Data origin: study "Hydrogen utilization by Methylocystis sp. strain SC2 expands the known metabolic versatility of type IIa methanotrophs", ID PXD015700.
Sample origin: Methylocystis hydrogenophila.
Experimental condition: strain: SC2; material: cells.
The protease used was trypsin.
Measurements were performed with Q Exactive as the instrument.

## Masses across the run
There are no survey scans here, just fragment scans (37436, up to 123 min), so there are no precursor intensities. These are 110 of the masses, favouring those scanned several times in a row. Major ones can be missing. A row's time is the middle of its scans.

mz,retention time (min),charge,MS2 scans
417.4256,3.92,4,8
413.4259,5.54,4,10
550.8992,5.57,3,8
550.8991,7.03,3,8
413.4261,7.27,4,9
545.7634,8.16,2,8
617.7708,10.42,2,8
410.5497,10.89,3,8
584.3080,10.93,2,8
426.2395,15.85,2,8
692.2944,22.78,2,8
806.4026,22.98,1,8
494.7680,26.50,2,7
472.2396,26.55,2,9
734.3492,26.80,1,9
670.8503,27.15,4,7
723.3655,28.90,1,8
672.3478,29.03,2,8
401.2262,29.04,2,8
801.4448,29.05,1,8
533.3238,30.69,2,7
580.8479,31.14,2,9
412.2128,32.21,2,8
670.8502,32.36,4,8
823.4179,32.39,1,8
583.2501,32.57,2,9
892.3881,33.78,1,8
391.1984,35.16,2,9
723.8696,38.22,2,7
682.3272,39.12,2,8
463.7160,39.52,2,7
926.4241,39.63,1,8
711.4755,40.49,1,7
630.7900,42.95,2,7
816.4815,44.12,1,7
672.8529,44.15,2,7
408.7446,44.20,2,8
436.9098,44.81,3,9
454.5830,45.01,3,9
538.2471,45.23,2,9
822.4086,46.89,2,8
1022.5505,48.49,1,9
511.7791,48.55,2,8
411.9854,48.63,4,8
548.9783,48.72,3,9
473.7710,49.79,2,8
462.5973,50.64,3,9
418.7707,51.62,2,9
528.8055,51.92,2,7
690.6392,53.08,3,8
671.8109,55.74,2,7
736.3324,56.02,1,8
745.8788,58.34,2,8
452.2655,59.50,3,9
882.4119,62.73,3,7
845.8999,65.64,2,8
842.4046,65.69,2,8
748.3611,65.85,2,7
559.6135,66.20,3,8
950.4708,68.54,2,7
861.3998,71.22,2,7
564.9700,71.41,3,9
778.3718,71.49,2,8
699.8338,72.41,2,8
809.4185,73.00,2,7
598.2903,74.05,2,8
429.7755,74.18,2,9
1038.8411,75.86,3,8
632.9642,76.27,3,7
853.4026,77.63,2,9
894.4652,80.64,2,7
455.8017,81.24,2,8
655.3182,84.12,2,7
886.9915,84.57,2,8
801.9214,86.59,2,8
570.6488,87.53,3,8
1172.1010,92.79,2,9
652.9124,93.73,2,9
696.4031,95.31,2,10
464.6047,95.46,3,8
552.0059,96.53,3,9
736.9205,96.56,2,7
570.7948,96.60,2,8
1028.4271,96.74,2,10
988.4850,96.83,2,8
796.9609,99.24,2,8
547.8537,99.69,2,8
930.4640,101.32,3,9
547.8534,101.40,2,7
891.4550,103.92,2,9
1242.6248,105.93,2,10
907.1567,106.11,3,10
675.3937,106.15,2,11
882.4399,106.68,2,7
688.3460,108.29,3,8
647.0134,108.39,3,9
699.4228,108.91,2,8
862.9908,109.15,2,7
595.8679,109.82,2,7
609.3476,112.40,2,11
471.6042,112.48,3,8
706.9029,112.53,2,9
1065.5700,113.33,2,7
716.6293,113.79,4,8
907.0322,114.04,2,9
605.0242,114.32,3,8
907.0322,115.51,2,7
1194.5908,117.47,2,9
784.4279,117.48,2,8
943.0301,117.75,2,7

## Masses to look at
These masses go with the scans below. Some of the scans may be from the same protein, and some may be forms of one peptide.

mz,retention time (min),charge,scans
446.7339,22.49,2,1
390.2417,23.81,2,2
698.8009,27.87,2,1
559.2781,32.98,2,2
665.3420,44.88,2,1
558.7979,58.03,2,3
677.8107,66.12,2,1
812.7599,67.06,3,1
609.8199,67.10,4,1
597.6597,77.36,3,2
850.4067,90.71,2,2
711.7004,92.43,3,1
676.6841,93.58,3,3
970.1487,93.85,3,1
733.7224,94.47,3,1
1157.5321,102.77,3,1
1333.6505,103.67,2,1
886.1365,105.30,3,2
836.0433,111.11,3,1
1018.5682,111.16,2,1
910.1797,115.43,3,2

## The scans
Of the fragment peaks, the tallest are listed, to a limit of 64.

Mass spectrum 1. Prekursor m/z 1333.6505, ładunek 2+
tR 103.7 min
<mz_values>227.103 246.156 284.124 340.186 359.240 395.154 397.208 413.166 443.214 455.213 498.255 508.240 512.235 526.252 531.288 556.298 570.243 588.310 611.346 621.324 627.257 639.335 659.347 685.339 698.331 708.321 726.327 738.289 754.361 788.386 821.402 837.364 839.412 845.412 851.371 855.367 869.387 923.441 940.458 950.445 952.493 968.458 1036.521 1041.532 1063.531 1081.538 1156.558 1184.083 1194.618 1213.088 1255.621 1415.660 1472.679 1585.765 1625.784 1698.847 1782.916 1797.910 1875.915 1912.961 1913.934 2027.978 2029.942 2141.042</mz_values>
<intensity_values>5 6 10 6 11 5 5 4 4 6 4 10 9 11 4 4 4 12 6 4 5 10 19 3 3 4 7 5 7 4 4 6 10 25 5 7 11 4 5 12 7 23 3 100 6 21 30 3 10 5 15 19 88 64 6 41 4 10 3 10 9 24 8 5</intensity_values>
Call: LEGPEIDDVILGC[Carbamidomethyl]VDPVGEAGGDIAR
Est. probability: 99%
Next best: none in contention
Protein: Acetyl-CoA C-acetyltransferase (F7D13_13290, A0ABX6EJQ7, Methylocystis rosea)
Peak labels: 227.103 = int(PE), 246.156 = y2, 284.124 = int(EGP), 340.186 = int(PEI), 359.240 = y3, 397.208 = b4, 413.166 = int(EGPE), 443.214 = int(IDDV), 455.213 = int(PEID), 498.255 = a5, 508.240 = b5-H2O, 526.252 = b5, 531.288 = y5, 570.243 = int(PEIDD), 588.310 = y6, 621.324 = b6-H2O, 639.335 = b6, 659.347 = y7, 754.361 = b7, 788.386 = y8, 845.412 = y9, 851.371 = b8-H2O, 869.387 = b8, 940.458 = a9, 950.445 = b9-H2O, 968.458 = b9, 1041.532 = y11, 1063.531 = b10-H2O, 1081.538 = b10, 1156.558 = y12, 1184.083 = y23++, 1194.618 = b11, 1255.621 = y13, 1415.660 = y14, 1472.679 = y15, 1585.765 = y16, 1625.784 = b15, 1698.847 = y17, 1797.910 = y18, 2027.978 = y20, 2141.042 = y21

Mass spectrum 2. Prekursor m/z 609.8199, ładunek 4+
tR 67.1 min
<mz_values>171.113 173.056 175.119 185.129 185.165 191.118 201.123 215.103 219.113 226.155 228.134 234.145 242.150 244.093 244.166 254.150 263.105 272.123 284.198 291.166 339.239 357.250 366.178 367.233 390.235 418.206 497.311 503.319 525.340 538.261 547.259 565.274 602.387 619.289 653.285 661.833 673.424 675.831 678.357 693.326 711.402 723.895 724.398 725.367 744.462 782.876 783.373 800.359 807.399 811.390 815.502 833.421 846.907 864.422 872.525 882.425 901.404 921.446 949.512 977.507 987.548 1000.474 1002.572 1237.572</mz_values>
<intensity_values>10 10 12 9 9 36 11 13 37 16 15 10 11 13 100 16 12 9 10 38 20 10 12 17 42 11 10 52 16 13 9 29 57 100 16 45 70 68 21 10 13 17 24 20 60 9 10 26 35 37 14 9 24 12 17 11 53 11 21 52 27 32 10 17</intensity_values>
Call: LNYVHHAGNSSGIVDGAAAVLVGSK
Est. probability: 99%
Next best: none in contention
Protein: Acetyl-CoA C-acetyltransferase (F7D13_13290, A0ABX6EJQ7, Methylocystis rosea)
Peak labels: 171.113 = int(GI), 173.056 = int(DG), 215.103 = int(VD), 228.134 = b2, 234.145 = y2, 242.150 = int(AAV), 244.093 = int(DGA), 272.123 = int(VDG), 284.198 = int(AVL), 291.166 = y3, 390.235 = y4, 503.319 = y5, 538.261 = b10-H2O++, 547.259 = b10++, 602.387 = y6, 619.289 = b12++, 673.424 = y7, 675.831 = b13++, 725.367 = b14++, 744.462 = y8, 782.876 = b15++, 783.373 = b15++ isotope, 811.390 = b16++, 815.502 = y9, 846.907 = b17++, 872.525 = y10, 882.425 = b18++, 987.548 = y11, 1237.572 = b12

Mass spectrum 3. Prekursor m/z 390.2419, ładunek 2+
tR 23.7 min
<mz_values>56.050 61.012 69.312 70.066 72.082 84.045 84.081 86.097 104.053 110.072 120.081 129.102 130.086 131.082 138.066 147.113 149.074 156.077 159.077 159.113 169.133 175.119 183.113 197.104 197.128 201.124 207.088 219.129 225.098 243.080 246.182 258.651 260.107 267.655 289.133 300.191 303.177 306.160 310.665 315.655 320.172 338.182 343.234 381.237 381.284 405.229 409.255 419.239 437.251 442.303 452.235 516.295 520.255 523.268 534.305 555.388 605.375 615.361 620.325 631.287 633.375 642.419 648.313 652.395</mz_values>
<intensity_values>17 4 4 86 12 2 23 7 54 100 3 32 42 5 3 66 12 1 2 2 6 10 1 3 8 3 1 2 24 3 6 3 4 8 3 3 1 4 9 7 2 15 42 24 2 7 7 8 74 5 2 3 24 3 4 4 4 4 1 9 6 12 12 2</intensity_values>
Call: HSIVPVK
Est. probability: 99%
Next best: none in contention
Protein: Acetyl-CoA C-acetyltransferase (F7D13_13290, A0ABX6EJQ7, Methylocystis rosea)
Peak labels: 70.066 = imm. P, 72.082 = imm. V, 84.081 = imm. K-NH3, 86.097 = imm. L/I, 110.072 = imm. H, 129.102 = y1-H2O, 130.086 = y1-NH3, 147.113 = y1, 169.133 = int(VP-CO), 183.113 = int(SI-H2O), 197.104 = a2, 197.128 = int(VP), 201.124 = int(SI), 207.088 = b2-H2O, 219.129 = b4++, 225.098 = b2, 246.182 = y2, 258.651 = b5-H2O++, 267.655 = b5++, 300.191 = int(SIV), 320.172 = b3-H2O, 338.182 = b3, 343.234 = y3, 381.237 = parent-H2O++, 409.255 = a4, 419.239 = b4-H2O, 437.251 = b4, 442.303 = y4, 516.295 = b5-H2O, 534.305 = b5, 555.388 = y5, 605.375 = a6, 615.361 = b6-H2O, 633.375 = b6, 642.419 = y6

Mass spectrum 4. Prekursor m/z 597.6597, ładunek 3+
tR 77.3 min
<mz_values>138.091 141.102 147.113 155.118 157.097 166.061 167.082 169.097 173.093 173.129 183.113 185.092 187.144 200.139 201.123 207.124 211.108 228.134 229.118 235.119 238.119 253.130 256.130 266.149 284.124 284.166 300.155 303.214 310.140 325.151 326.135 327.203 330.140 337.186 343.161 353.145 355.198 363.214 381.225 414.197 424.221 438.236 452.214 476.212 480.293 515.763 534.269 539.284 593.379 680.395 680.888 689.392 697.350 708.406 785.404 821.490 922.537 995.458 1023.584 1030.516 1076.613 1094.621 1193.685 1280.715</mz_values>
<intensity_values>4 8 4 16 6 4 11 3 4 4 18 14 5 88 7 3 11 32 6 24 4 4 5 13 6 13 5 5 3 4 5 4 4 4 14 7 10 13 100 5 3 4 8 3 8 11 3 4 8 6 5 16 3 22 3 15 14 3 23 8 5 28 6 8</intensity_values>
Call: no reliable match

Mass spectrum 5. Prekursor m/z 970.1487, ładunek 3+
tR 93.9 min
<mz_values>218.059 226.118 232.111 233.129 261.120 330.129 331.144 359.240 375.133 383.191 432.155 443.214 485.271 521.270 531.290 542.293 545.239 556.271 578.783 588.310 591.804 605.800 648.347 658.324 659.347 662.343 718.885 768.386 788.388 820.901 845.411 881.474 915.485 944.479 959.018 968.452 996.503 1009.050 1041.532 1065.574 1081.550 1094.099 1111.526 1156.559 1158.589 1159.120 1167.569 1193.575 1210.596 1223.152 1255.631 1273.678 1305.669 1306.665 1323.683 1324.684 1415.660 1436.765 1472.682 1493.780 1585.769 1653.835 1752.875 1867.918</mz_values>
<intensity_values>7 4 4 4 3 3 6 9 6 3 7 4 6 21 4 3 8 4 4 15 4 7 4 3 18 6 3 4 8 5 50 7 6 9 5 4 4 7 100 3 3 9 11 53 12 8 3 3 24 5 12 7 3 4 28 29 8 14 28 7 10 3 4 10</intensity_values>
Against scan 1, this peptide measures about 242.14 Da heavier. Recurring here: that scan's y8, y9, y11, y12, y13, y14, y15 and y16. Shifted by that mass: scan 1's b5 to 768.386 (b7 here), b6 to 881.474 (b8 here), b7 to 996.503 (b9 here), b8 to 1111.526 (b10 here), b9 to 1210.596 (b11 here).
Call: NKLEGPEIDDVILGC[Carbamidomethyl]VDPVGEAGGDIAR
Est. probability: 99%
Next best: none in contention
Protein: Acetyl-CoA C-acetyltransferase (F7D13_13290, A0ABX6EJQ7, Methylocystis rosea)
Peak labels: 218.059 = int(GC[Carbamidomethyl]), 226.118 = b2-NH3, 330.129 = int(DDV), 331.144 = int(LGC[Carbamidomethyl]), 359.240 = y3, 375.133 = int(C[Carbamidomethyl]VD), 383.191 = int(PVGE), 432.155 = int(GC[Carbamidomethyl]VD), 443.214 = int(IDDV), 485.271 = b4, 521.270 = y11++, 531.290 = y5, 542.293 = b5, 556.271 = b10++, 578.783 = y12++, 588.310 = y6, 605.800 = b11++, 659.347 = y7, 662.343 = b12++, 718.885 = b13++, 768.386 = b7, 788.388 = y8, 845.411 = y9, 881.474 = b8, 944.479 = y10, 996.503 = b9, 1041.532 = y11, 1111.526 = b10, 1156.559 = y12, 1193.575 = b11-NH3, 1210.596 = b11, 1255.631 = y13, 1305.669 = b12-H2O, 1306.665 = b12-NH3, 1323.683 = b12, 1324.684 = b12 isotope, 1415.660 = y14, 1436.765 = b13, 1472.682 = y15, 1493.780 = b14, 1585.769 = y16, 1752.875 = b16, 1867.918 = b17

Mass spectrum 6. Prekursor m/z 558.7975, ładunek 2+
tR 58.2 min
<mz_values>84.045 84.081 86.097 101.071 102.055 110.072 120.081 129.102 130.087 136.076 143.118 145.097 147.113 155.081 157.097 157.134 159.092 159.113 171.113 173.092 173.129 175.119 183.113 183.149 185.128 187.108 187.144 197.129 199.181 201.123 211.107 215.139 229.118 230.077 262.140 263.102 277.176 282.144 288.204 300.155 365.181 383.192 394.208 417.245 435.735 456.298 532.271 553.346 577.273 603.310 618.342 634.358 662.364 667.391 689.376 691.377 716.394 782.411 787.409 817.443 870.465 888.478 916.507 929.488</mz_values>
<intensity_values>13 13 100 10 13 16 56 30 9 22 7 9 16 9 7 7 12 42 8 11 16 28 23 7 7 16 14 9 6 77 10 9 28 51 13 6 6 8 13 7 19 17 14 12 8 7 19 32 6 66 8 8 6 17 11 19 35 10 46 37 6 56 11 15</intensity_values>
Call: EVATLADELR
Est. probability: 99%
Next best: none in contention
Protein: DsbA family protein (F7D13_02950, A0ABX6EI06, Methylocystis rosea)
Peak labels: 84.045 = imm. E-H2O, 86.097 = imm. L/I, 102.055 = a1, 143.118 = int(VA-CO), 145.097 = int(AT-CO), 155.081 = int(AT-H2O), 157.134 = int(LA-CO), 171.113 = int(VA), 173.092 = int(AT), 175.119 = y1, 185.128 = int(LA), 187.144 = int(TL-CO), 197.129 = int(TL-H2O), 201.123 = a2, 211.107 = b2-H2O, 215.139 = int(TL), 229.118 = b2, 282.144 = b3-H2O, 288.204 = y2, 300.155 = b3, 383.192 = b4-H2O, 417.245 = y3, 435.735 = y8-H2O++, 532.271 = y4, 603.310 = y5, 716.394 = y6, 817.443 = y7, 870.465 = y8-H2O, 888.478 = y8

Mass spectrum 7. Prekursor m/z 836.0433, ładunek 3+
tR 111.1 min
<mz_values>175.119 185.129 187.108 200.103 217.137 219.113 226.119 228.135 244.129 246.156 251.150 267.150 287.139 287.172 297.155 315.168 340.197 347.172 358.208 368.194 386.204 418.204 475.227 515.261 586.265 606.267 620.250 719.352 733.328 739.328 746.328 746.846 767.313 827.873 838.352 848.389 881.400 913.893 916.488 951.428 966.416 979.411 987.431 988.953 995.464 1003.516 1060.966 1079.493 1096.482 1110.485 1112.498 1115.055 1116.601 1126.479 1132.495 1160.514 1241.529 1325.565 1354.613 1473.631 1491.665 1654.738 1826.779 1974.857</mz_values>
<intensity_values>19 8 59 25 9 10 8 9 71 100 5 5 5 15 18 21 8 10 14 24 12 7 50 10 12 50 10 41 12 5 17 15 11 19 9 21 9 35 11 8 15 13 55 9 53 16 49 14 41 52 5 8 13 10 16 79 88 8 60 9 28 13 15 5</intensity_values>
Call: SVGAAFFGDYHLMDFELMGGDAR
Est. probability: 99%
Next best: none in contention
Protein: Uncharacterized protein (EHO51_03540, A0A3G8M449, Methylocystis rosea)
Peak labels: 175.119 = y1, 187.108 = b2, 200.103 = int(GAA), 219.113 = int(AF), 226.119 = b3-H2O, 228.135 = int(VGA), 244.129 = b3, 246.156 = y2, 251.150 = int(HL), 287.172 = a4, 297.155 = b4-H2O, 315.168 = b4, 347.172 = int(GAAF), 358.208 = a5, 368.194 = b5-H2O, 386.204 = b5, 418.204 = y4, 475.227 = y5, 515.261 = b6-H2O, 606.267 = y6, 719.352 = y7, 827.873 = y14++, 848.389 = y8, 913.893 = y16++, 987.431 = y17++, 995.464 = y9, 1060.966 = y18++, 1096.482 = y19++, 1110.485 = y10, 1160.514 = y21++, 1241.529 = y11, 1354.613 = y12, 1491.665 = y13, 1654.738 = y14, 1826.779 = y16

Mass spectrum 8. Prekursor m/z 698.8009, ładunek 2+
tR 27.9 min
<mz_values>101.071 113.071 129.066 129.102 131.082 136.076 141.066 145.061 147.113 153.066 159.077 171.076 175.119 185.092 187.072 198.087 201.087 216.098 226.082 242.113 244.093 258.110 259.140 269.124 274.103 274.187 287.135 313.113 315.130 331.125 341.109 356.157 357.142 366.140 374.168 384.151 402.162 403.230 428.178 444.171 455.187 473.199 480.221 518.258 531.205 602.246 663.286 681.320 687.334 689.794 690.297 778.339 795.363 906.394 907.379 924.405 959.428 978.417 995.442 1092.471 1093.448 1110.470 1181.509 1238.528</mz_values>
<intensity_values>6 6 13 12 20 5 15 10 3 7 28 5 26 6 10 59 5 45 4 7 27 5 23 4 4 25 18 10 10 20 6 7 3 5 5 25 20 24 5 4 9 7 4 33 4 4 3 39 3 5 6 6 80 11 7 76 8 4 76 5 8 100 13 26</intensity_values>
Call: ASGADAENYDEVR
Est. probability: 99%
Next best: none in contention
Protein: Probable transcriptional regulatory protein LMG27198_03830 (LMG27198_03830, A0A9W6GQY7, Methylocystis echinoides)
Peak labels: 101.071 = int(GA-CO), 129.066 = int(GA), 131.082 = a2, 136.076 = imm. Y, 141.066 = b2-H2O, 145.061 = int(SG), 159.077 = b2, 175.119 = y1, 187.072 = int(AD), 198.087 = b3-H2O, 201.087 = int(AE), 216.098 = b3, 226.082 = int(EN-H2O), 244.093 = int(EN), 258.110 = int(ADA), 259.140 = a4, 269.124 = b4-H2O, 274.187 = y2, 287.135 = b4, 315.130 = int(AEN), 331.125 = int(SGAD), 374.168 = a5, 384.151 = b5-H2O, 402.162 = b5, 403.230 = y3, 455.187 = b6-H2O, 473.199 = b6, 518.258 = y4, 602.246 = b7, 663.286 = y12++, 681.320 = y5, 689.794 = parent-H2O++, 690.297 = parent-H2O++ isotope, 778.339 = y6-NH3, 795.363 = y6, 906.394 = y7-H2O, 907.379 = y7-NH3, 924.405 = y7, 978.417 = y8-NH3, 995.442 = y8, 1093.448 = y9-NH3, 1110.470 = y9, 1181.509 = y10, 1238.528 = y11

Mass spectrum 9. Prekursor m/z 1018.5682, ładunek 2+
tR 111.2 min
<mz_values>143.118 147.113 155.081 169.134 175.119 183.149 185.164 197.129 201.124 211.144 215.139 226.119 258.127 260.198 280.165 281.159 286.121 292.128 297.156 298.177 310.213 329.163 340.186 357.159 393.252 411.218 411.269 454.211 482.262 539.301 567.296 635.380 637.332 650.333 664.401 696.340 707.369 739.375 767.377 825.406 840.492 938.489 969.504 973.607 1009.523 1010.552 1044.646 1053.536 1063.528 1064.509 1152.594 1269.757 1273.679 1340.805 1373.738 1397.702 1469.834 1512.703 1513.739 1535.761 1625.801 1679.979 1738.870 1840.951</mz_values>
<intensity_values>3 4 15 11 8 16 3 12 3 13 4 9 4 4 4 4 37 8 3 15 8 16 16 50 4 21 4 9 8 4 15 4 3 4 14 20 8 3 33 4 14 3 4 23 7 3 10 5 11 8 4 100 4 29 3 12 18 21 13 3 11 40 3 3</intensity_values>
Call: PGMAPIEAPQAPIVYQLLK
Est. probability: 99%
Next best: none in contention
Protein: Uncharacterized protein (EHO51_03540, A0A3G8M449, Methylocystis rosea)
Peak labels: 147.113 = y1, 155.081 = b2, 183.149 = int(PI-CO), 211.144 = int(PI), 226.119 = int(PQ), 258.127 = a3, 260.198 = y2, 286.121 = b3, 292.128 = int(YQ), 297.156 = int(APQ), 310.213 = int(PIV), 329.163 = a4, 340.186 = int(PIE), 357.159 = b4, 454.211 = b5, 539.301 = a6, 567.296 = b6, 635.380 = y11++, 664.401 = y5, 696.340 = b7, 767.377 = b8, 840.492 = y15++, 973.607 = y8, 1044.646 = y9, 1063.528 = b11, 1269.757 = y11, 1340.805 = y12, 1469.834 = y13, 1679.979 = y15

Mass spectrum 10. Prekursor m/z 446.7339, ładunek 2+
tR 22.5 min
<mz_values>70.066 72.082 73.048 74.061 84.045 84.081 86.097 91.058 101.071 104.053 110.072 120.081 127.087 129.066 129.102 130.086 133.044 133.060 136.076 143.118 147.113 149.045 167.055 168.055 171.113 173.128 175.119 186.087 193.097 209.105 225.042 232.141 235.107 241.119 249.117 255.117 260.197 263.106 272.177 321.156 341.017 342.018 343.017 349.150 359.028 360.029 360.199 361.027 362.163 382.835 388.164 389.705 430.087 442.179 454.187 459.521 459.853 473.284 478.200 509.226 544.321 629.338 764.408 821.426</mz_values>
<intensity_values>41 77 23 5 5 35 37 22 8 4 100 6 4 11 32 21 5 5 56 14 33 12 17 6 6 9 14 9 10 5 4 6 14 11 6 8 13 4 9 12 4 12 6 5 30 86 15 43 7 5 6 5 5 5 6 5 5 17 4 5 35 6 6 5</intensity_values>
Call: AGGYAIQGR
Est. probability: 99%
Next best: none in contention
Protein: dTTP/UTP pyrophosphatase (maf, A0ABX6EGI0, Methylocystis rosea)
Peak labels: 84.045 = imm. Q-NH3, 86.097 = imm. L/I, 101.071 = a2, 129.066 = b2, 136.076 = imm. Y, 175.119 = y1, 186.087 = b3, 232.141 = y2, 321.156 = a4, 349.150 = b4, 360.199 = y3, 473.284 = y4, 544.321 = y5, 764.408 = y7, 821.426 = y8

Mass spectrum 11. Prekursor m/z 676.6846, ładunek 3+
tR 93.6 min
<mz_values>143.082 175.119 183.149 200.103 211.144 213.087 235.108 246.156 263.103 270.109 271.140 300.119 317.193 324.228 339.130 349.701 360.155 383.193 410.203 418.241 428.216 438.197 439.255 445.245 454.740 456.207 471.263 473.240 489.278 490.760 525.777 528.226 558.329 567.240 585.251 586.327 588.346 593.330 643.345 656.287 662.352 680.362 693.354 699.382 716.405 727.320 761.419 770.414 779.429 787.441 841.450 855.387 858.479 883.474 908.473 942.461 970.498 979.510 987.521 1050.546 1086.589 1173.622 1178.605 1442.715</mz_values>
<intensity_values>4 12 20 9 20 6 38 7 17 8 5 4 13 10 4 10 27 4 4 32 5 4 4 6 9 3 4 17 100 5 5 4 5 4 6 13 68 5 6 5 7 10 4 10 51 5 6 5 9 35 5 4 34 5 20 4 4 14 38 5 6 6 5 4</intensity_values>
Call: DFPILGPDSVEAAQVATAAR
Est. probability: 99%
Next best: none in contention
Protein: DsbA family protein (F7D13_02950, A0ABX6EI06, Methylocystis rosea)
Peak labels: 143.082 = int(AA), 175.119 = y1, 183.149 = int(PI-CO), 200.103 = int(AQ), 211.144 = int(PI), 213.087 = int(PD), 235.108 = a2, 246.156 = y2, 263.103 = b2, 270.109 = int(GPD), 271.140 = int(AAQ), 300.119 = int(PDS), 317.193 = y3, 324.228 = int(PIL), 349.701 = y7-H2O++, 360.155 = b3, 383.193 = int(LGPD), 418.241 = y4, 445.245 = a4, 471.263 = y5-H2O, 473.240 = b4, 489.278 = y5, 528.226 = int(PDSVE), 558.329 = a5, 586.327 = b5, 588.346 = y6, 593.330 = int(PILGPD), 643.345 = b6, 693.354 = y14++, 699.382 = y7-NH3, 716.405 = y7, 770.414 = y8-NH3, 787.441 = y8, 841.450 = y9-NH3, 858.479 = y9, 883.474 = y18++, 942.461 = b9, 970.498 = y10-NH3, 987.521 = y10, 1086.589 = y11, 1173.622 = y12, 1442.715 = y15

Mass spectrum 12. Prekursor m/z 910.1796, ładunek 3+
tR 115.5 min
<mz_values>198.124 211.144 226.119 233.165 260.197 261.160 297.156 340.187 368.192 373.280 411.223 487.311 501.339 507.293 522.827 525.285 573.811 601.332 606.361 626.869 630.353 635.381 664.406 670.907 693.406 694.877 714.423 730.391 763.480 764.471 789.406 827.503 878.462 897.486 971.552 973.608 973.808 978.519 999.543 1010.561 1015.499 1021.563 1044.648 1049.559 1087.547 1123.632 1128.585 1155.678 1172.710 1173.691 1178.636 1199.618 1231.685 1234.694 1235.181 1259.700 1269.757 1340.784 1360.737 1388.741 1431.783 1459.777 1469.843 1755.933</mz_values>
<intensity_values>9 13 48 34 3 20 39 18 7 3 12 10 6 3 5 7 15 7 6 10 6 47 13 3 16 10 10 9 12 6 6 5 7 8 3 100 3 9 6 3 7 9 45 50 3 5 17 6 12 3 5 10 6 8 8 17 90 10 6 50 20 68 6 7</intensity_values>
Compared with scan 9, the neutral mass is about 692.40 Da heavier. Recurring here: scan 9's y2, y5, y8, y9, y11, y11++, y12 and y13. Moved by the same mass: scan 9's b3 to 978.519 (b8 here), b4 to 1049.559 (b9 here), b6 to 1259.700 (b11 here), b7 to 1388.741 (b12 here), b8 to 1459.777 (b13 here).
Call: FILYRPGMAPIEAPQAPIVYQLLK
Est. probability: 99%
Next best: none in contention
Protein: Uncharacterized protein (EHO51_03540, A0A3G8M449, Methylocystis rosea)
Peak labels: 198.124 = int(PQ-CO), 211.144 = int(PI), 226.119 = int(PQ), 233.165 = a2, 260.197 = y2, 261.160 = b2, 297.156 = int(APQ), 340.187 = int(PIE), 368.192 = int(APQA), 373.280 = y3, 411.223 = int(APIE), 487.311 = y8++, 501.339 = y4, 507.293 = int(PQAPI), 522.827 = y9++, 525.285 = b9++, 573.811 = b10++, 601.332 = int(PIVYQ), 606.361 = int(PQAPIV), 626.869 = y11-NH3++, 630.353 = b11++, 635.381 = y11++, 664.406 = y5, 670.907 = y12++, 693.406 = b5, 694.877 = b12++, 714.423 = int(PIVYQL), 730.391 = b13++, 763.480 = y6, 878.462 = b16++, 973.608 = y8, 978.519 = b8, 1021.563 = a9, 1044.648 = y9, 1049.559 = b9, 1128.585 = b10-H2O, 1155.678 = y10-NH3, 1172.710 = y10, 1178.636 = b21++, 1234.694 = y22++, 1235.181 = b22++, 1259.700 = b11, 1269.757 = y11, 1340.784 = y12, 1388.741 = b12, 1431.783 = a13, 1459.777 = b13, 1469.843 = y13, 1755.933 = b16

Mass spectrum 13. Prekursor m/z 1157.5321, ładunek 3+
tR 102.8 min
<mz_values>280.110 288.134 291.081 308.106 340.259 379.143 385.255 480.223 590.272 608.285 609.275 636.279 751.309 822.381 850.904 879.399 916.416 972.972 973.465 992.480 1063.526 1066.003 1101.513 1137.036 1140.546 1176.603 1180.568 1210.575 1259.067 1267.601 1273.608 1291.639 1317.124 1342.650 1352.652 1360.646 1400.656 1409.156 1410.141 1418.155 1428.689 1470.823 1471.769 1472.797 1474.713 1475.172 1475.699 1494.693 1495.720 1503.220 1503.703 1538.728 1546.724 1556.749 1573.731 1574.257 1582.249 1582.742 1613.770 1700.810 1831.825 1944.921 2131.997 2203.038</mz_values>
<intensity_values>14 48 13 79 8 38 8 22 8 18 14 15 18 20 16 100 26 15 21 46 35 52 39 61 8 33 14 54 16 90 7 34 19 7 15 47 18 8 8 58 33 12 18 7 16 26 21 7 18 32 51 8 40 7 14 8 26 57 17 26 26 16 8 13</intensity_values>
Call: FC[Carbamidomethyl]ASGLDSVNFAAGEIMSGQHDLAIGGGVESMSR
Est. probability: 99%
Next best: none in contention
Protein: Acetyl-CoA C-acetyltransferase (F7D13_13290, A0ABX6EJQ7, Methylocystis rosea)
Peak labels: 280.110 = a2, 308.106 = b2, 379.143 = b3, 480.223 = y4, 608.285 = a6, 609.275 = y5, 636.279 = b6, 751.309 = b7, 822.381 = y8, 850.904 = y17++, 879.399 = y9, 916.416 = y18++, 972.972 = y19++, 992.480 = y10, 1063.526 = y11, 1066.003 = y21++, 1101.513 = y22++, 1137.036 = y23++, 1176.603 = y12, 1210.575 = y24++, 1259.067 = y25-NH3++, 1267.601 = y25++, 1273.608 = y13-H2O, 1291.639 = y13, 1317.124 = y26++, 1360.646 = y27++, 1409.156 = y28-H2O++, 1418.155 = y28++, 1428.689 = y14, 1474.713 = y29++, 1494.693 = y30-NH3++, 1503.220 = y30++, 1538.728 = y15-H2O, 1546.724 = y31++, 1556.749 = y15, 1573.731 = y32-NH3++, 1582.249 = y32++, 1582.742 = y32++ isotope, 1613.770 = y16, 1700.810 = y17, 1831.825 = y18, 1944.921 = y19

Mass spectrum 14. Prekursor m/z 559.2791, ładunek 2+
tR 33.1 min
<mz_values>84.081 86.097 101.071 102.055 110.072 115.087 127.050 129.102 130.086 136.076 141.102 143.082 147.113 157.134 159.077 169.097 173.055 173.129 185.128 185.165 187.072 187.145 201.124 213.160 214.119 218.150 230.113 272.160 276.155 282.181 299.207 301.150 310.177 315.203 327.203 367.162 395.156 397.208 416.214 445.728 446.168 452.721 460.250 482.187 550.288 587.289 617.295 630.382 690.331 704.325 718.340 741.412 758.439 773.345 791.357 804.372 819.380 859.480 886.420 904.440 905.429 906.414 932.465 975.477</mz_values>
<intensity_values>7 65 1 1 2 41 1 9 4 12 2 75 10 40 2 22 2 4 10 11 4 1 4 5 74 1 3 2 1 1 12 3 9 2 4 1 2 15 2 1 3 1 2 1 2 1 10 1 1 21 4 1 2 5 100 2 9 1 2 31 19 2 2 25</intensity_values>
Call: AAAISSGYSYK
Est. probability: 99%
Next best: none in contention
Protein: Acetyl-CoA C-acetyltransferase (F7D13_13290, A0ABX6EJQ7, Methylocystis rosea)
Peak labels: 84.081 = imm. K-NH3, 86.097 = imm. L/I, 115.087 = a2, 129.102 = y1-H2O, 130.086 = y1-NH3, 136.076 = imm. Y, 143.082 = b2, 147.113 = y1, 157.134 = int(AI-CO), 173.129 = int(IS-CO), 185.128 = int(AI), 201.124 = int(IS), 214.119 = b3, 272.160 = int(AIS), 299.207 = a4, 310.177 = y2, 327.203 = b4, 395.156 = int(SSGY), 397.208 = y3, 452.721 = y8++, 617.295 = y5, 704.325 = y6, 773.345 = y7-H2O, 791.357 = y7, 904.440 = y8, 975.477 = y9

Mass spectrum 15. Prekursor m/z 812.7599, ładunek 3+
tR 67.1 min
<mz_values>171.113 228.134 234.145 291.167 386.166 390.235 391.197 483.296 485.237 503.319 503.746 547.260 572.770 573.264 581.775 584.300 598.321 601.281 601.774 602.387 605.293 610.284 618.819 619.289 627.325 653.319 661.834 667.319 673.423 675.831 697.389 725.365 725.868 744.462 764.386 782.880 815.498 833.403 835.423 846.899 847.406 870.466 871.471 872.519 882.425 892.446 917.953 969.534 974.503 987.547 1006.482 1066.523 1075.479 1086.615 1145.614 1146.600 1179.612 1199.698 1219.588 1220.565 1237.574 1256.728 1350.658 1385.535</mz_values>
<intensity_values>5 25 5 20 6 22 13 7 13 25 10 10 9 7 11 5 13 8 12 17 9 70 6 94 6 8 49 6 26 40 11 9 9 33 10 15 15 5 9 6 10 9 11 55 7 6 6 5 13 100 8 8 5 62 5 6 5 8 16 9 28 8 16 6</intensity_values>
The same neutral mass as scan 2, in a different charge state and at about the same time. Shared peaks include that scan's y4, y5, y6, y7, y8, y9, y10 and y11.
Call: LNYVHHAGNSSGIVDGAAAVLVGSK
Est. probability: 99%
Next best: none in contention
Protein: Acetyl-CoA C-acetyltransferase (F7D13_13290, A0ABX6EJQ7, Methylocystis rosea)
Peak labels: 171.113 = int(GI), 228.134 = b2, 234.145 = y2, 291.167 = y3, 390.235 = y4, 391.197 = b3, 503.319 = y5, 503.746 = b9++, 547.260 = b10++, 581.775 = b11-H2O++, 602.387 = y6, 610.284 = b12-H2O++, 619.289 = b12++, 627.325 = b5, 667.319 = b13-NH3++, 673.423 = y7, 675.831 = b13++, 725.365 = b14++, 725.868 = b14++ isotope, 744.462 = y8, 764.386 = b6, 782.880 = b15++, 815.498 = y9, 835.423 = b7, 872.519 = y10, 882.425 = b18++, 892.446 = b8, 917.953 = b19++, 969.534 = y11-H2O, 987.547 = y11, 1006.482 = b9, 1086.615 = y12, 1199.698 = y13, 1237.574 = b12, 1256.728 = y14, 1350.658 = b13

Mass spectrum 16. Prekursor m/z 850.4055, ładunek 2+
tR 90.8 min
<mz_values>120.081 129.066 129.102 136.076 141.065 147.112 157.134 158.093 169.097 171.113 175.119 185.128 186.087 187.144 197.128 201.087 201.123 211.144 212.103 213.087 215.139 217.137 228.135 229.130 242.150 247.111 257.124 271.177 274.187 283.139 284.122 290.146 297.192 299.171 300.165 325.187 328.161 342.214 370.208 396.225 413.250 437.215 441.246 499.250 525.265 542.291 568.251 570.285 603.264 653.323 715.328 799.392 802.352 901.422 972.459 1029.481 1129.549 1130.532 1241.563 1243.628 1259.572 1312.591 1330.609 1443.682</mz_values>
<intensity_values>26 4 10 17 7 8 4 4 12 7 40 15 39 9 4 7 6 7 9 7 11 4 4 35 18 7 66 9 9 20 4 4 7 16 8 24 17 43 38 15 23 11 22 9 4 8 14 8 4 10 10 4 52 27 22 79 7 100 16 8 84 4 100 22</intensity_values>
Call: AGGALAETGAVSFMFDR
Est. probability: 99%
Next best: none in contention
Protein: Probable transcriptional regulatory protein LMG27198_03830 (LMG27198_03830, A0A9W6GQY7, Methylocystis echinoides)
Peak labels: 120.081 = imm. F, 129.066 = b2, 157.134 = int(AL-CO), 158.093 = a3, 171.113 = int(AV), 175.119 = y1, 185.128 = int(AL), 186.087 = b3, 201.087 = int(AE), 228.135 = int(GAV), 229.130 = a4, 242.150 = int(GAL), 257.124 = b4, 290.146 = y2, 299.171 = int(GGAL), 342.214 = a5, 370.208 = b5, 413.250 = a6, 437.215 = y3, 441.246 = b6, 542.291 = a7, 568.251 = y4, 570.285 = b7, 653.323 = b8-H2O, 715.328 = y5, 799.392 = b10, 802.352 = y6, 901.422 = y7, 972.459 = y8, 1029.481 = y9, 1130.532 = y10, 1241.563 = y11-H2O, 1259.572 = y11, 1312.591 = y12-H2O, 1330.609 = y12, 1443.682 = y13

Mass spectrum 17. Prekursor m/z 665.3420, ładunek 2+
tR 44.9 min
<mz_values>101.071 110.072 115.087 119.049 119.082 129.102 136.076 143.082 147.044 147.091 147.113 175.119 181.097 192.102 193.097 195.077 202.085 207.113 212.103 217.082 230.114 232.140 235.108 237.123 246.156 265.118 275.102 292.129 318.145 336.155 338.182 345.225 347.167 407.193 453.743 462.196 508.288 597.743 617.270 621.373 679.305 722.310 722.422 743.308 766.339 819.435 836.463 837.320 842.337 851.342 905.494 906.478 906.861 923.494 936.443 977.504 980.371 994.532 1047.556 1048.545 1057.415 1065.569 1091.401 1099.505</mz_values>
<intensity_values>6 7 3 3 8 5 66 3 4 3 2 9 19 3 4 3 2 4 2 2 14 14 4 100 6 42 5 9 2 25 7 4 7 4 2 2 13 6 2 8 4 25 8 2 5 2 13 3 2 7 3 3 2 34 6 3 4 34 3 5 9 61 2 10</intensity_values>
Call: TYAASNTIYVAR
Est. probability: 99%
Next best: none in contention
Protein: Uncharacterized protein (EHO51_03540, A0A3G8M449, Methylocystis rosea)
Peak labels: 115.087 = int(AA-CO), 136.076 = imm. Y, 143.082 = int(AA), 175.119 = y1, 207.113 = int(YA-CO), 212.103 = int(AAS-H2O), 230.114 = int(AAS), 235.108 = int(YA), 237.123 = a2, 246.156 = y2, 265.118 = b2, 318.145 = b3-H2O, 336.155 = b3, 345.225 = y3, 407.193 = b4, 453.743 = y8-NH3++, 508.288 = y4, 621.373 = y5, 722.422 = y6, 819.435 = y7-NH3, 836.463 = y7, 923.494 = y8, 977.504 = y9-NH3, 994.532 = y9, 1047.556 = y10-H2O, 1048.545 = y10-NH3, 1065.569 = y10

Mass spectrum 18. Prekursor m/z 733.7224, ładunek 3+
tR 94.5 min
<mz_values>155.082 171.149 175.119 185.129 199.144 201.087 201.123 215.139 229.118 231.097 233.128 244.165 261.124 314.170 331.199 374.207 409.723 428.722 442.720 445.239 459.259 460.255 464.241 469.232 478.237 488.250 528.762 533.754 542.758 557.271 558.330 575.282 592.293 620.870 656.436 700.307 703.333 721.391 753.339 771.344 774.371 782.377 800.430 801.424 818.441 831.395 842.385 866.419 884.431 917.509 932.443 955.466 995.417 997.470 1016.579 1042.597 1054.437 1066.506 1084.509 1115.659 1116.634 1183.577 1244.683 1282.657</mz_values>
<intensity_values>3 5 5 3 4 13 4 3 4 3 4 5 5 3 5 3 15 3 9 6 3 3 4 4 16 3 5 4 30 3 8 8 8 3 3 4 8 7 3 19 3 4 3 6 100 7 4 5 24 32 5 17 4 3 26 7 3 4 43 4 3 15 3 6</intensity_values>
Call: SVGHSTMALAEVVVPYLNSPK
Est. probability: 99%
Next best: none in contention
Protein: Uncharacterized protein (EHO51_03540, A0A3G8M449, Methylocystis rosea)
Peak labels: 171.149 = int(VV-CO), 185.129 = int(AL), 199.144 = int(VV), 201.087 = int(AE), 201.123 = int(EV-CO), 229.118 = int(EV), 233.128 = int(PY-CO), 244.165 = y2, 261.124 = int(PY), 314.170 = y3-NH3, 331.199 = y3, 374.207 = int(PYL), 409.723 = y7++, 442.720 = b9++, 445.239 = y4, 459.259 = y8++, 469.232 = b10-H2O++, 478.237 = b10++, 488.250 = int(PYLN), 533.754 = b11-H2O++, 542.758 = b11++, 558.330 = y5, 575.282 = int(PYLNS), 592.293 = b12++, 700.307 = b7, 721.391 = y6, 753.339 = b8-H2O, 771.344 = b8, 800.430 = y7-H2O, 818.441 = y7, 866.419 = b9-H2O, 884.431 = b9, 917.509 = y8, 955.466 = b10, 1016.579 = y9, 1066.506 = b11-H2O, 1084.509 = b11, 1183.577 = b12, 1244.683 = y11, 1282.657 = b13

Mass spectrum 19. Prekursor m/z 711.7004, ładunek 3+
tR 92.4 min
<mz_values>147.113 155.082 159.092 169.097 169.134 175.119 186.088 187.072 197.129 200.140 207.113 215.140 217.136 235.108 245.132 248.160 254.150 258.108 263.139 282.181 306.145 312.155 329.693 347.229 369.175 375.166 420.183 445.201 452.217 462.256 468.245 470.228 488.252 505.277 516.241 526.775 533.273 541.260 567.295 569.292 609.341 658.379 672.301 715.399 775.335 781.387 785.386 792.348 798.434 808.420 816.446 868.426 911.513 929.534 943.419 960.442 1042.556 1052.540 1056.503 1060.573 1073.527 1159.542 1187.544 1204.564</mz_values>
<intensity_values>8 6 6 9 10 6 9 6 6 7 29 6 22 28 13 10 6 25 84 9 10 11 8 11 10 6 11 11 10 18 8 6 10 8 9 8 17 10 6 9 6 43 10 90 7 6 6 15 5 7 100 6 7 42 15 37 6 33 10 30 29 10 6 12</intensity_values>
Call: AYANIGSDPALMLTGPVDVTK
Est. probability: 99%
Next best: none in contention
Protein: Acetyl-CoA C-acetyltransferase (F7D13_13290, A0ABX6EJQ7, Methylocystis rosea)
Peak labels: 147.113 = y1, 155.082 = int(GP), 169.097 = int(PA), 169.134 = int(PV-CO), 186.088 = int(AN), 197.129 = int(PV), 207.113 = a2, 215.140 = int(LT), 217.136 = int(LM-CO), 235.108 = b2, 245.132 = int(LM), 248.160 = y2, 254.150 = int(GPV), 282.181 = int(PAL), 306.145 = b3, 312.155 = int(PVD), 329.693 = y6++, 347.229 = y3, 369.175 = int(GPVD), 420.183 = b4, 462.256 = y4, 505.277 = a5, 516.241 = b5-NH3, 533.273 = b5, 658.379 = y6, 715.399 = y7, 792.348 = b8, 798.434 = y8-H2O, 816.446 = y8, 911.513 = y9-H2O, 929.534 = y9, 943.419 = b10-NH3, 960.442 = b10, 1042.556 = y10-H2O, 1056.503 = b11-NH3, 1060.573 = y10, 1073.527 = b11, 1187.544 = b12-NH3, 1204.564 = b12

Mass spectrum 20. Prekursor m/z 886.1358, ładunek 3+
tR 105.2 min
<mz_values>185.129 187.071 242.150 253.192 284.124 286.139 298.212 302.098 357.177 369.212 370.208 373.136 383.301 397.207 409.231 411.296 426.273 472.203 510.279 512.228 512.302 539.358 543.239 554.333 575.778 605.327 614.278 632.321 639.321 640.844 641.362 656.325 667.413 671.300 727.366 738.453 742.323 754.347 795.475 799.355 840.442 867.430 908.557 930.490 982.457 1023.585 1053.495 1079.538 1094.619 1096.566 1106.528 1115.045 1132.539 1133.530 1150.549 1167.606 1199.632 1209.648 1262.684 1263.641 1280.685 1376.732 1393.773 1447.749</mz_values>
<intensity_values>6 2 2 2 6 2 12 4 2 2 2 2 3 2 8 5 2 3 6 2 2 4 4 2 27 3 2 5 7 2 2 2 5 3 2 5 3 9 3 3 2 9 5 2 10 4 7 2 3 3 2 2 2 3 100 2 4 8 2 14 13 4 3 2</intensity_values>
Call: LALLQQAGLDADALLPADIDETPHR
Est. probability: 99%
Next best: none in contention
Protein: dTTP/UTP pyrophosphatase (maf, A0ABX6EGI0, Methylocystis rosea)
Peak labels: 185.129 = b2, 187.071 = int(DA), 242.150 = int(LQ), 284.124 = int(PAD), 286.139 = int(GLD), 298.212 = b3, 302.098 = int(DAD), 357.177 = int(AGLD), 370.208 = int(LQQ), 373.136 = int(DADA), 383.301 = a4, 397.207 = int(LPAD), 409.231 = y3, 411.296 = b4, 426.273 = int(ALLQ), 510.279 = y4, 539.358 = b5, 575.778 = y10++, 632.321 = y11++, 639.321 = y5, 667.413 = b6, 738.453 = b7, 754.347 = y6, 795.475 = b8, 867.430 = y7, 908.557 = b9, 982.457 = y8, 1023.585 = b10, 1053.495 = y9, 1094.619 = b11, 1115.045 = y21-NH3++, 1132.539 = y10-H2O, 1133.530 = y10-NH3, 1150.549 = y10, 1209.648 = b12, 1262.684 = b13-H2O, 1263.641 = y11, 1280.685 = b13, 1393.773 = b14, 1447.749 = y13

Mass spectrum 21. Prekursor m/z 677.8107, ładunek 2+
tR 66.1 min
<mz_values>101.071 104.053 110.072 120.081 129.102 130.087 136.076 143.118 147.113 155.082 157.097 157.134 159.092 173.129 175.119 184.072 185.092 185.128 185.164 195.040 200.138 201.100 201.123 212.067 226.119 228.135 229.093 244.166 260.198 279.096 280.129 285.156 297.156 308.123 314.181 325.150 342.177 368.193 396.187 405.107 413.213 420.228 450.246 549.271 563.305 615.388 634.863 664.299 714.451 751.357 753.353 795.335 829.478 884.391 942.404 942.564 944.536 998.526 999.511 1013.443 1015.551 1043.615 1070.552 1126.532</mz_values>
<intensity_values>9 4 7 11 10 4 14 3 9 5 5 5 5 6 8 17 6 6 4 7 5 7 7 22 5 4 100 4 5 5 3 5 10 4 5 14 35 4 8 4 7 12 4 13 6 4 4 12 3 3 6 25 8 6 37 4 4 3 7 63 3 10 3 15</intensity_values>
Call: NNIAFMDEC[Carbamidomethyl]LK
Est. probability: 99%
Next best: none in contention
Protein: Uncharacterized protein (EHO51_03540, A0A3G8M449, Methylocystis rosea)
Peak labels: 104.053 = imm. M, 120.081 = imm. F, 129.102 = y1-H2O, 130.087 = y1-NH3, 147.113 = y1, 157.134 = int(IA-CO), 185.128 = int(IA), 200.138 = int(NI-CO), 201.100 = a2, 212.067 = b2-NH3, 228.135 = int(NI), 229.093 = b2, 260.198 = y2, 314.181 = a3, 325.150 = b3-NH3, 342.177 = b3, 396.187 = b4-NH3, 405.107 = int(DEC[Carbamidomethyl]), 413.213 = b4, 420.228 = y3, 549.271 = y4, 664.299 = y5, 795.335 = y6, 942.404 = y7, 1013.443 = y8, 1126.532 = y9

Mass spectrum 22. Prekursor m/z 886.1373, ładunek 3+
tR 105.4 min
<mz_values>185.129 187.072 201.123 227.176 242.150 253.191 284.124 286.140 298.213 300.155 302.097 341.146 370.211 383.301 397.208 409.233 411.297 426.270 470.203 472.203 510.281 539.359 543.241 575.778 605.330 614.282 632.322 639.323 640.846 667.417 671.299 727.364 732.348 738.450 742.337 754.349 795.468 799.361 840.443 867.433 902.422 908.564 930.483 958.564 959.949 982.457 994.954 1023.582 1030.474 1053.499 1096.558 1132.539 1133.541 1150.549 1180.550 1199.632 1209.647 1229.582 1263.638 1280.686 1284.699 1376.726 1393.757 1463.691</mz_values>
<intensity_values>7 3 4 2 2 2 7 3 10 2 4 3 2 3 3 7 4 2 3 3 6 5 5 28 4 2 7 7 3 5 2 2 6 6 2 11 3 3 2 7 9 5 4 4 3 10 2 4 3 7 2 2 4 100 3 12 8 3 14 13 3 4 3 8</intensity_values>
Same precursor as scan 20 and at about the same time. Recurring here: that scan's y6, y7, y8, y9, y10, y10++, y11 and y11++.
Call: LALLQQAGLDADALLPADIDETPHR
Est. probability: 99%
Next best: none in contention
Protein: dTTP/UTP pyrophosphatase (maf, A0ABX6EGI0, Methylocystis rosea)
Peak labels: 185.129 = b2, 187.072 = int(DA), 227.176 = int(LL), 242.150 = int(LQ), 284.124 = int(PAD), 286.140 = int(GLD), 298.213 = b3, 300.155 = int(LDA), 302.097 = int(DAD), 370.211 = int(LQQ), 383.301 = a4, 397.208 = int(LPAD), 409.233 = y3, 411.297 = b4, 426.270 = int(ALLQ), 510.281 = y4, 539.359 = b5, 575.778 = y10++, 632.322 = y11++, 639.323 = y5, 667.417 = b6, 738.450 = b7, 754.349 = y6, 795.468 = b8, 867.433 = y7, 908.564 = b9, 982.457 = y8, 1023.582 = b10, 1053.499 = y9, 1132.539 = y10-H2O, 1150.549 = y10, 1209.647 = b12, 1263.638 = y11, 1280.686 = b13, 1376.726 = y12, 1393.757 = b14

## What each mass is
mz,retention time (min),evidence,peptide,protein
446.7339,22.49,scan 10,AGGYAIQGR,maf
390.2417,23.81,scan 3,HSIVPVK,Acetyl-CoA C-acetyltransferase (A0ABX6EJQ7)
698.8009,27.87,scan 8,ASGADAENYDEVR,Probable transcriptional regulatory protein LMG27198_03830 (A0A9W6GQY7)
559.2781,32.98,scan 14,AAAISSGYSYK,Acetyl-CoA C-acetyltransferase (A0ABX6EJQ7)
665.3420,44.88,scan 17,TYAASNTIYVAR,Uncharacterized protein (A0A3G8M449)
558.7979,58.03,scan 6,EVATLADELR,DsbA family protein (A0ABX6EI06)
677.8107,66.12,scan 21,NNIAFMDEC[Carbamidomethyl]LK,Uncharacterized protein (A0A3G8M449)
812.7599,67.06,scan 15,LNYVHHAGNSSGIVDGAAAVLVGSK,Acetyl-CoA C-acetyltransferase (A0ABX6EJQ7)
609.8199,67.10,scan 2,LNYVHHAGNSSGIVDGAAAVLVGSK,Acetyl-CoA C-acetyltransferase (A0ABX6EJQ7)
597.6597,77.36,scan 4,not assigned,-
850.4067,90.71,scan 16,AGGALAETGAVSFMFDR,Probable transcriptional regulatory protein LMG27198_03830 (A0A9W6GQY7)
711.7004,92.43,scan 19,AYANIGSDPALMLTGPVDVTK,Acetyl-CoA C-acetyltransferase (A0ABX6EJQ7)
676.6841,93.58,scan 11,DFPILGPDSVEAAQVATAAR,DsbA family protein (A0ABX6EI06)
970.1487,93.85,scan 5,NKLEGPEIDDVILGC[Carbamidomethyl]VDPVGEAGGDIAR,Acetyl-CoA C-acetyltransferase (A0ABX6EJQ7)
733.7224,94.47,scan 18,SVGHSTMALAEVVVPYLNSPK,Uncharacterized protein (A0A3G8M449)
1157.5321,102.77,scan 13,FC[Carbamidomethyl]ASGLDSVNFAAGEIMSGQHDLAIGGGVESMSR,Acetyl-CoA C-acetyltransferase (A0ABX6EJQ7)
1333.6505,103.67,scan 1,LEGPEIDDVILGC[Carbamidomethyl]VDPVGEAGGDIAR,Acetyl-CoA C-acetyltransferase (A0ABX6EJQ7)
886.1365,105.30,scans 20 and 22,LALLQQAGLDADALLPADIDETPHR,maf
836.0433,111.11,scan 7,SVGAAFFGDYHLMDFELMGGDAR,Uncharacterized protein (A0A3G8M449)
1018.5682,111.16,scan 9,PGMAPIEAPQAPIVYQLLK,Uncharacterized protein (A0A3G8M449)
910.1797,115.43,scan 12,FILYRPGMAPIEAPQAPIVYQLLK,Uncharacterized protein (A0A3G8M449)

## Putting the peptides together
- Scans 1, 2, 3, 5, 13, 14, 15 and 19: 7 peptides of Acetyl-CoA C-acetyltransferase (F7D13_13290, A0ABX6EJQ7, Methylocystis rosea). These scans cover residues 43-81, 90-123, 188-194, 247-271 and 287-307 of its 402 residues.
- Scans 6 and 11: 2 peptides of DsbA family protein (F7D13_02950, A0ABX6EI06, Methylocystis rosea). These scans cover residues 140-159 and 215-224 of its 262 residues.
- Scans 7, 9, 12, 17, 18 and 21: 6 peptides of Uncharacterized protein (EHO51_03540, A0A3G8M449, Methylocystis rosea). These scans cover residues 96-140, 181-191, 244-255 and 304-326 of its 370 residues.
- Scans 8 and 16: 2 peptides of Probable transcriptional regulatory protein LMG27198_03830 (LMG27198_03830, A0A9W6GQY7, Methylocystis echinoides). These scans cover residues 73-85 and 119-135 of its 248 residues.
- Scans 10, 20 and 22: 2 peptides of dTTP/UTP pyrophosphatase (maf, A0ABX6EGI0, Methylocystis rosea). These scans cover residues 22-46 and 162-170 of its 212 residues.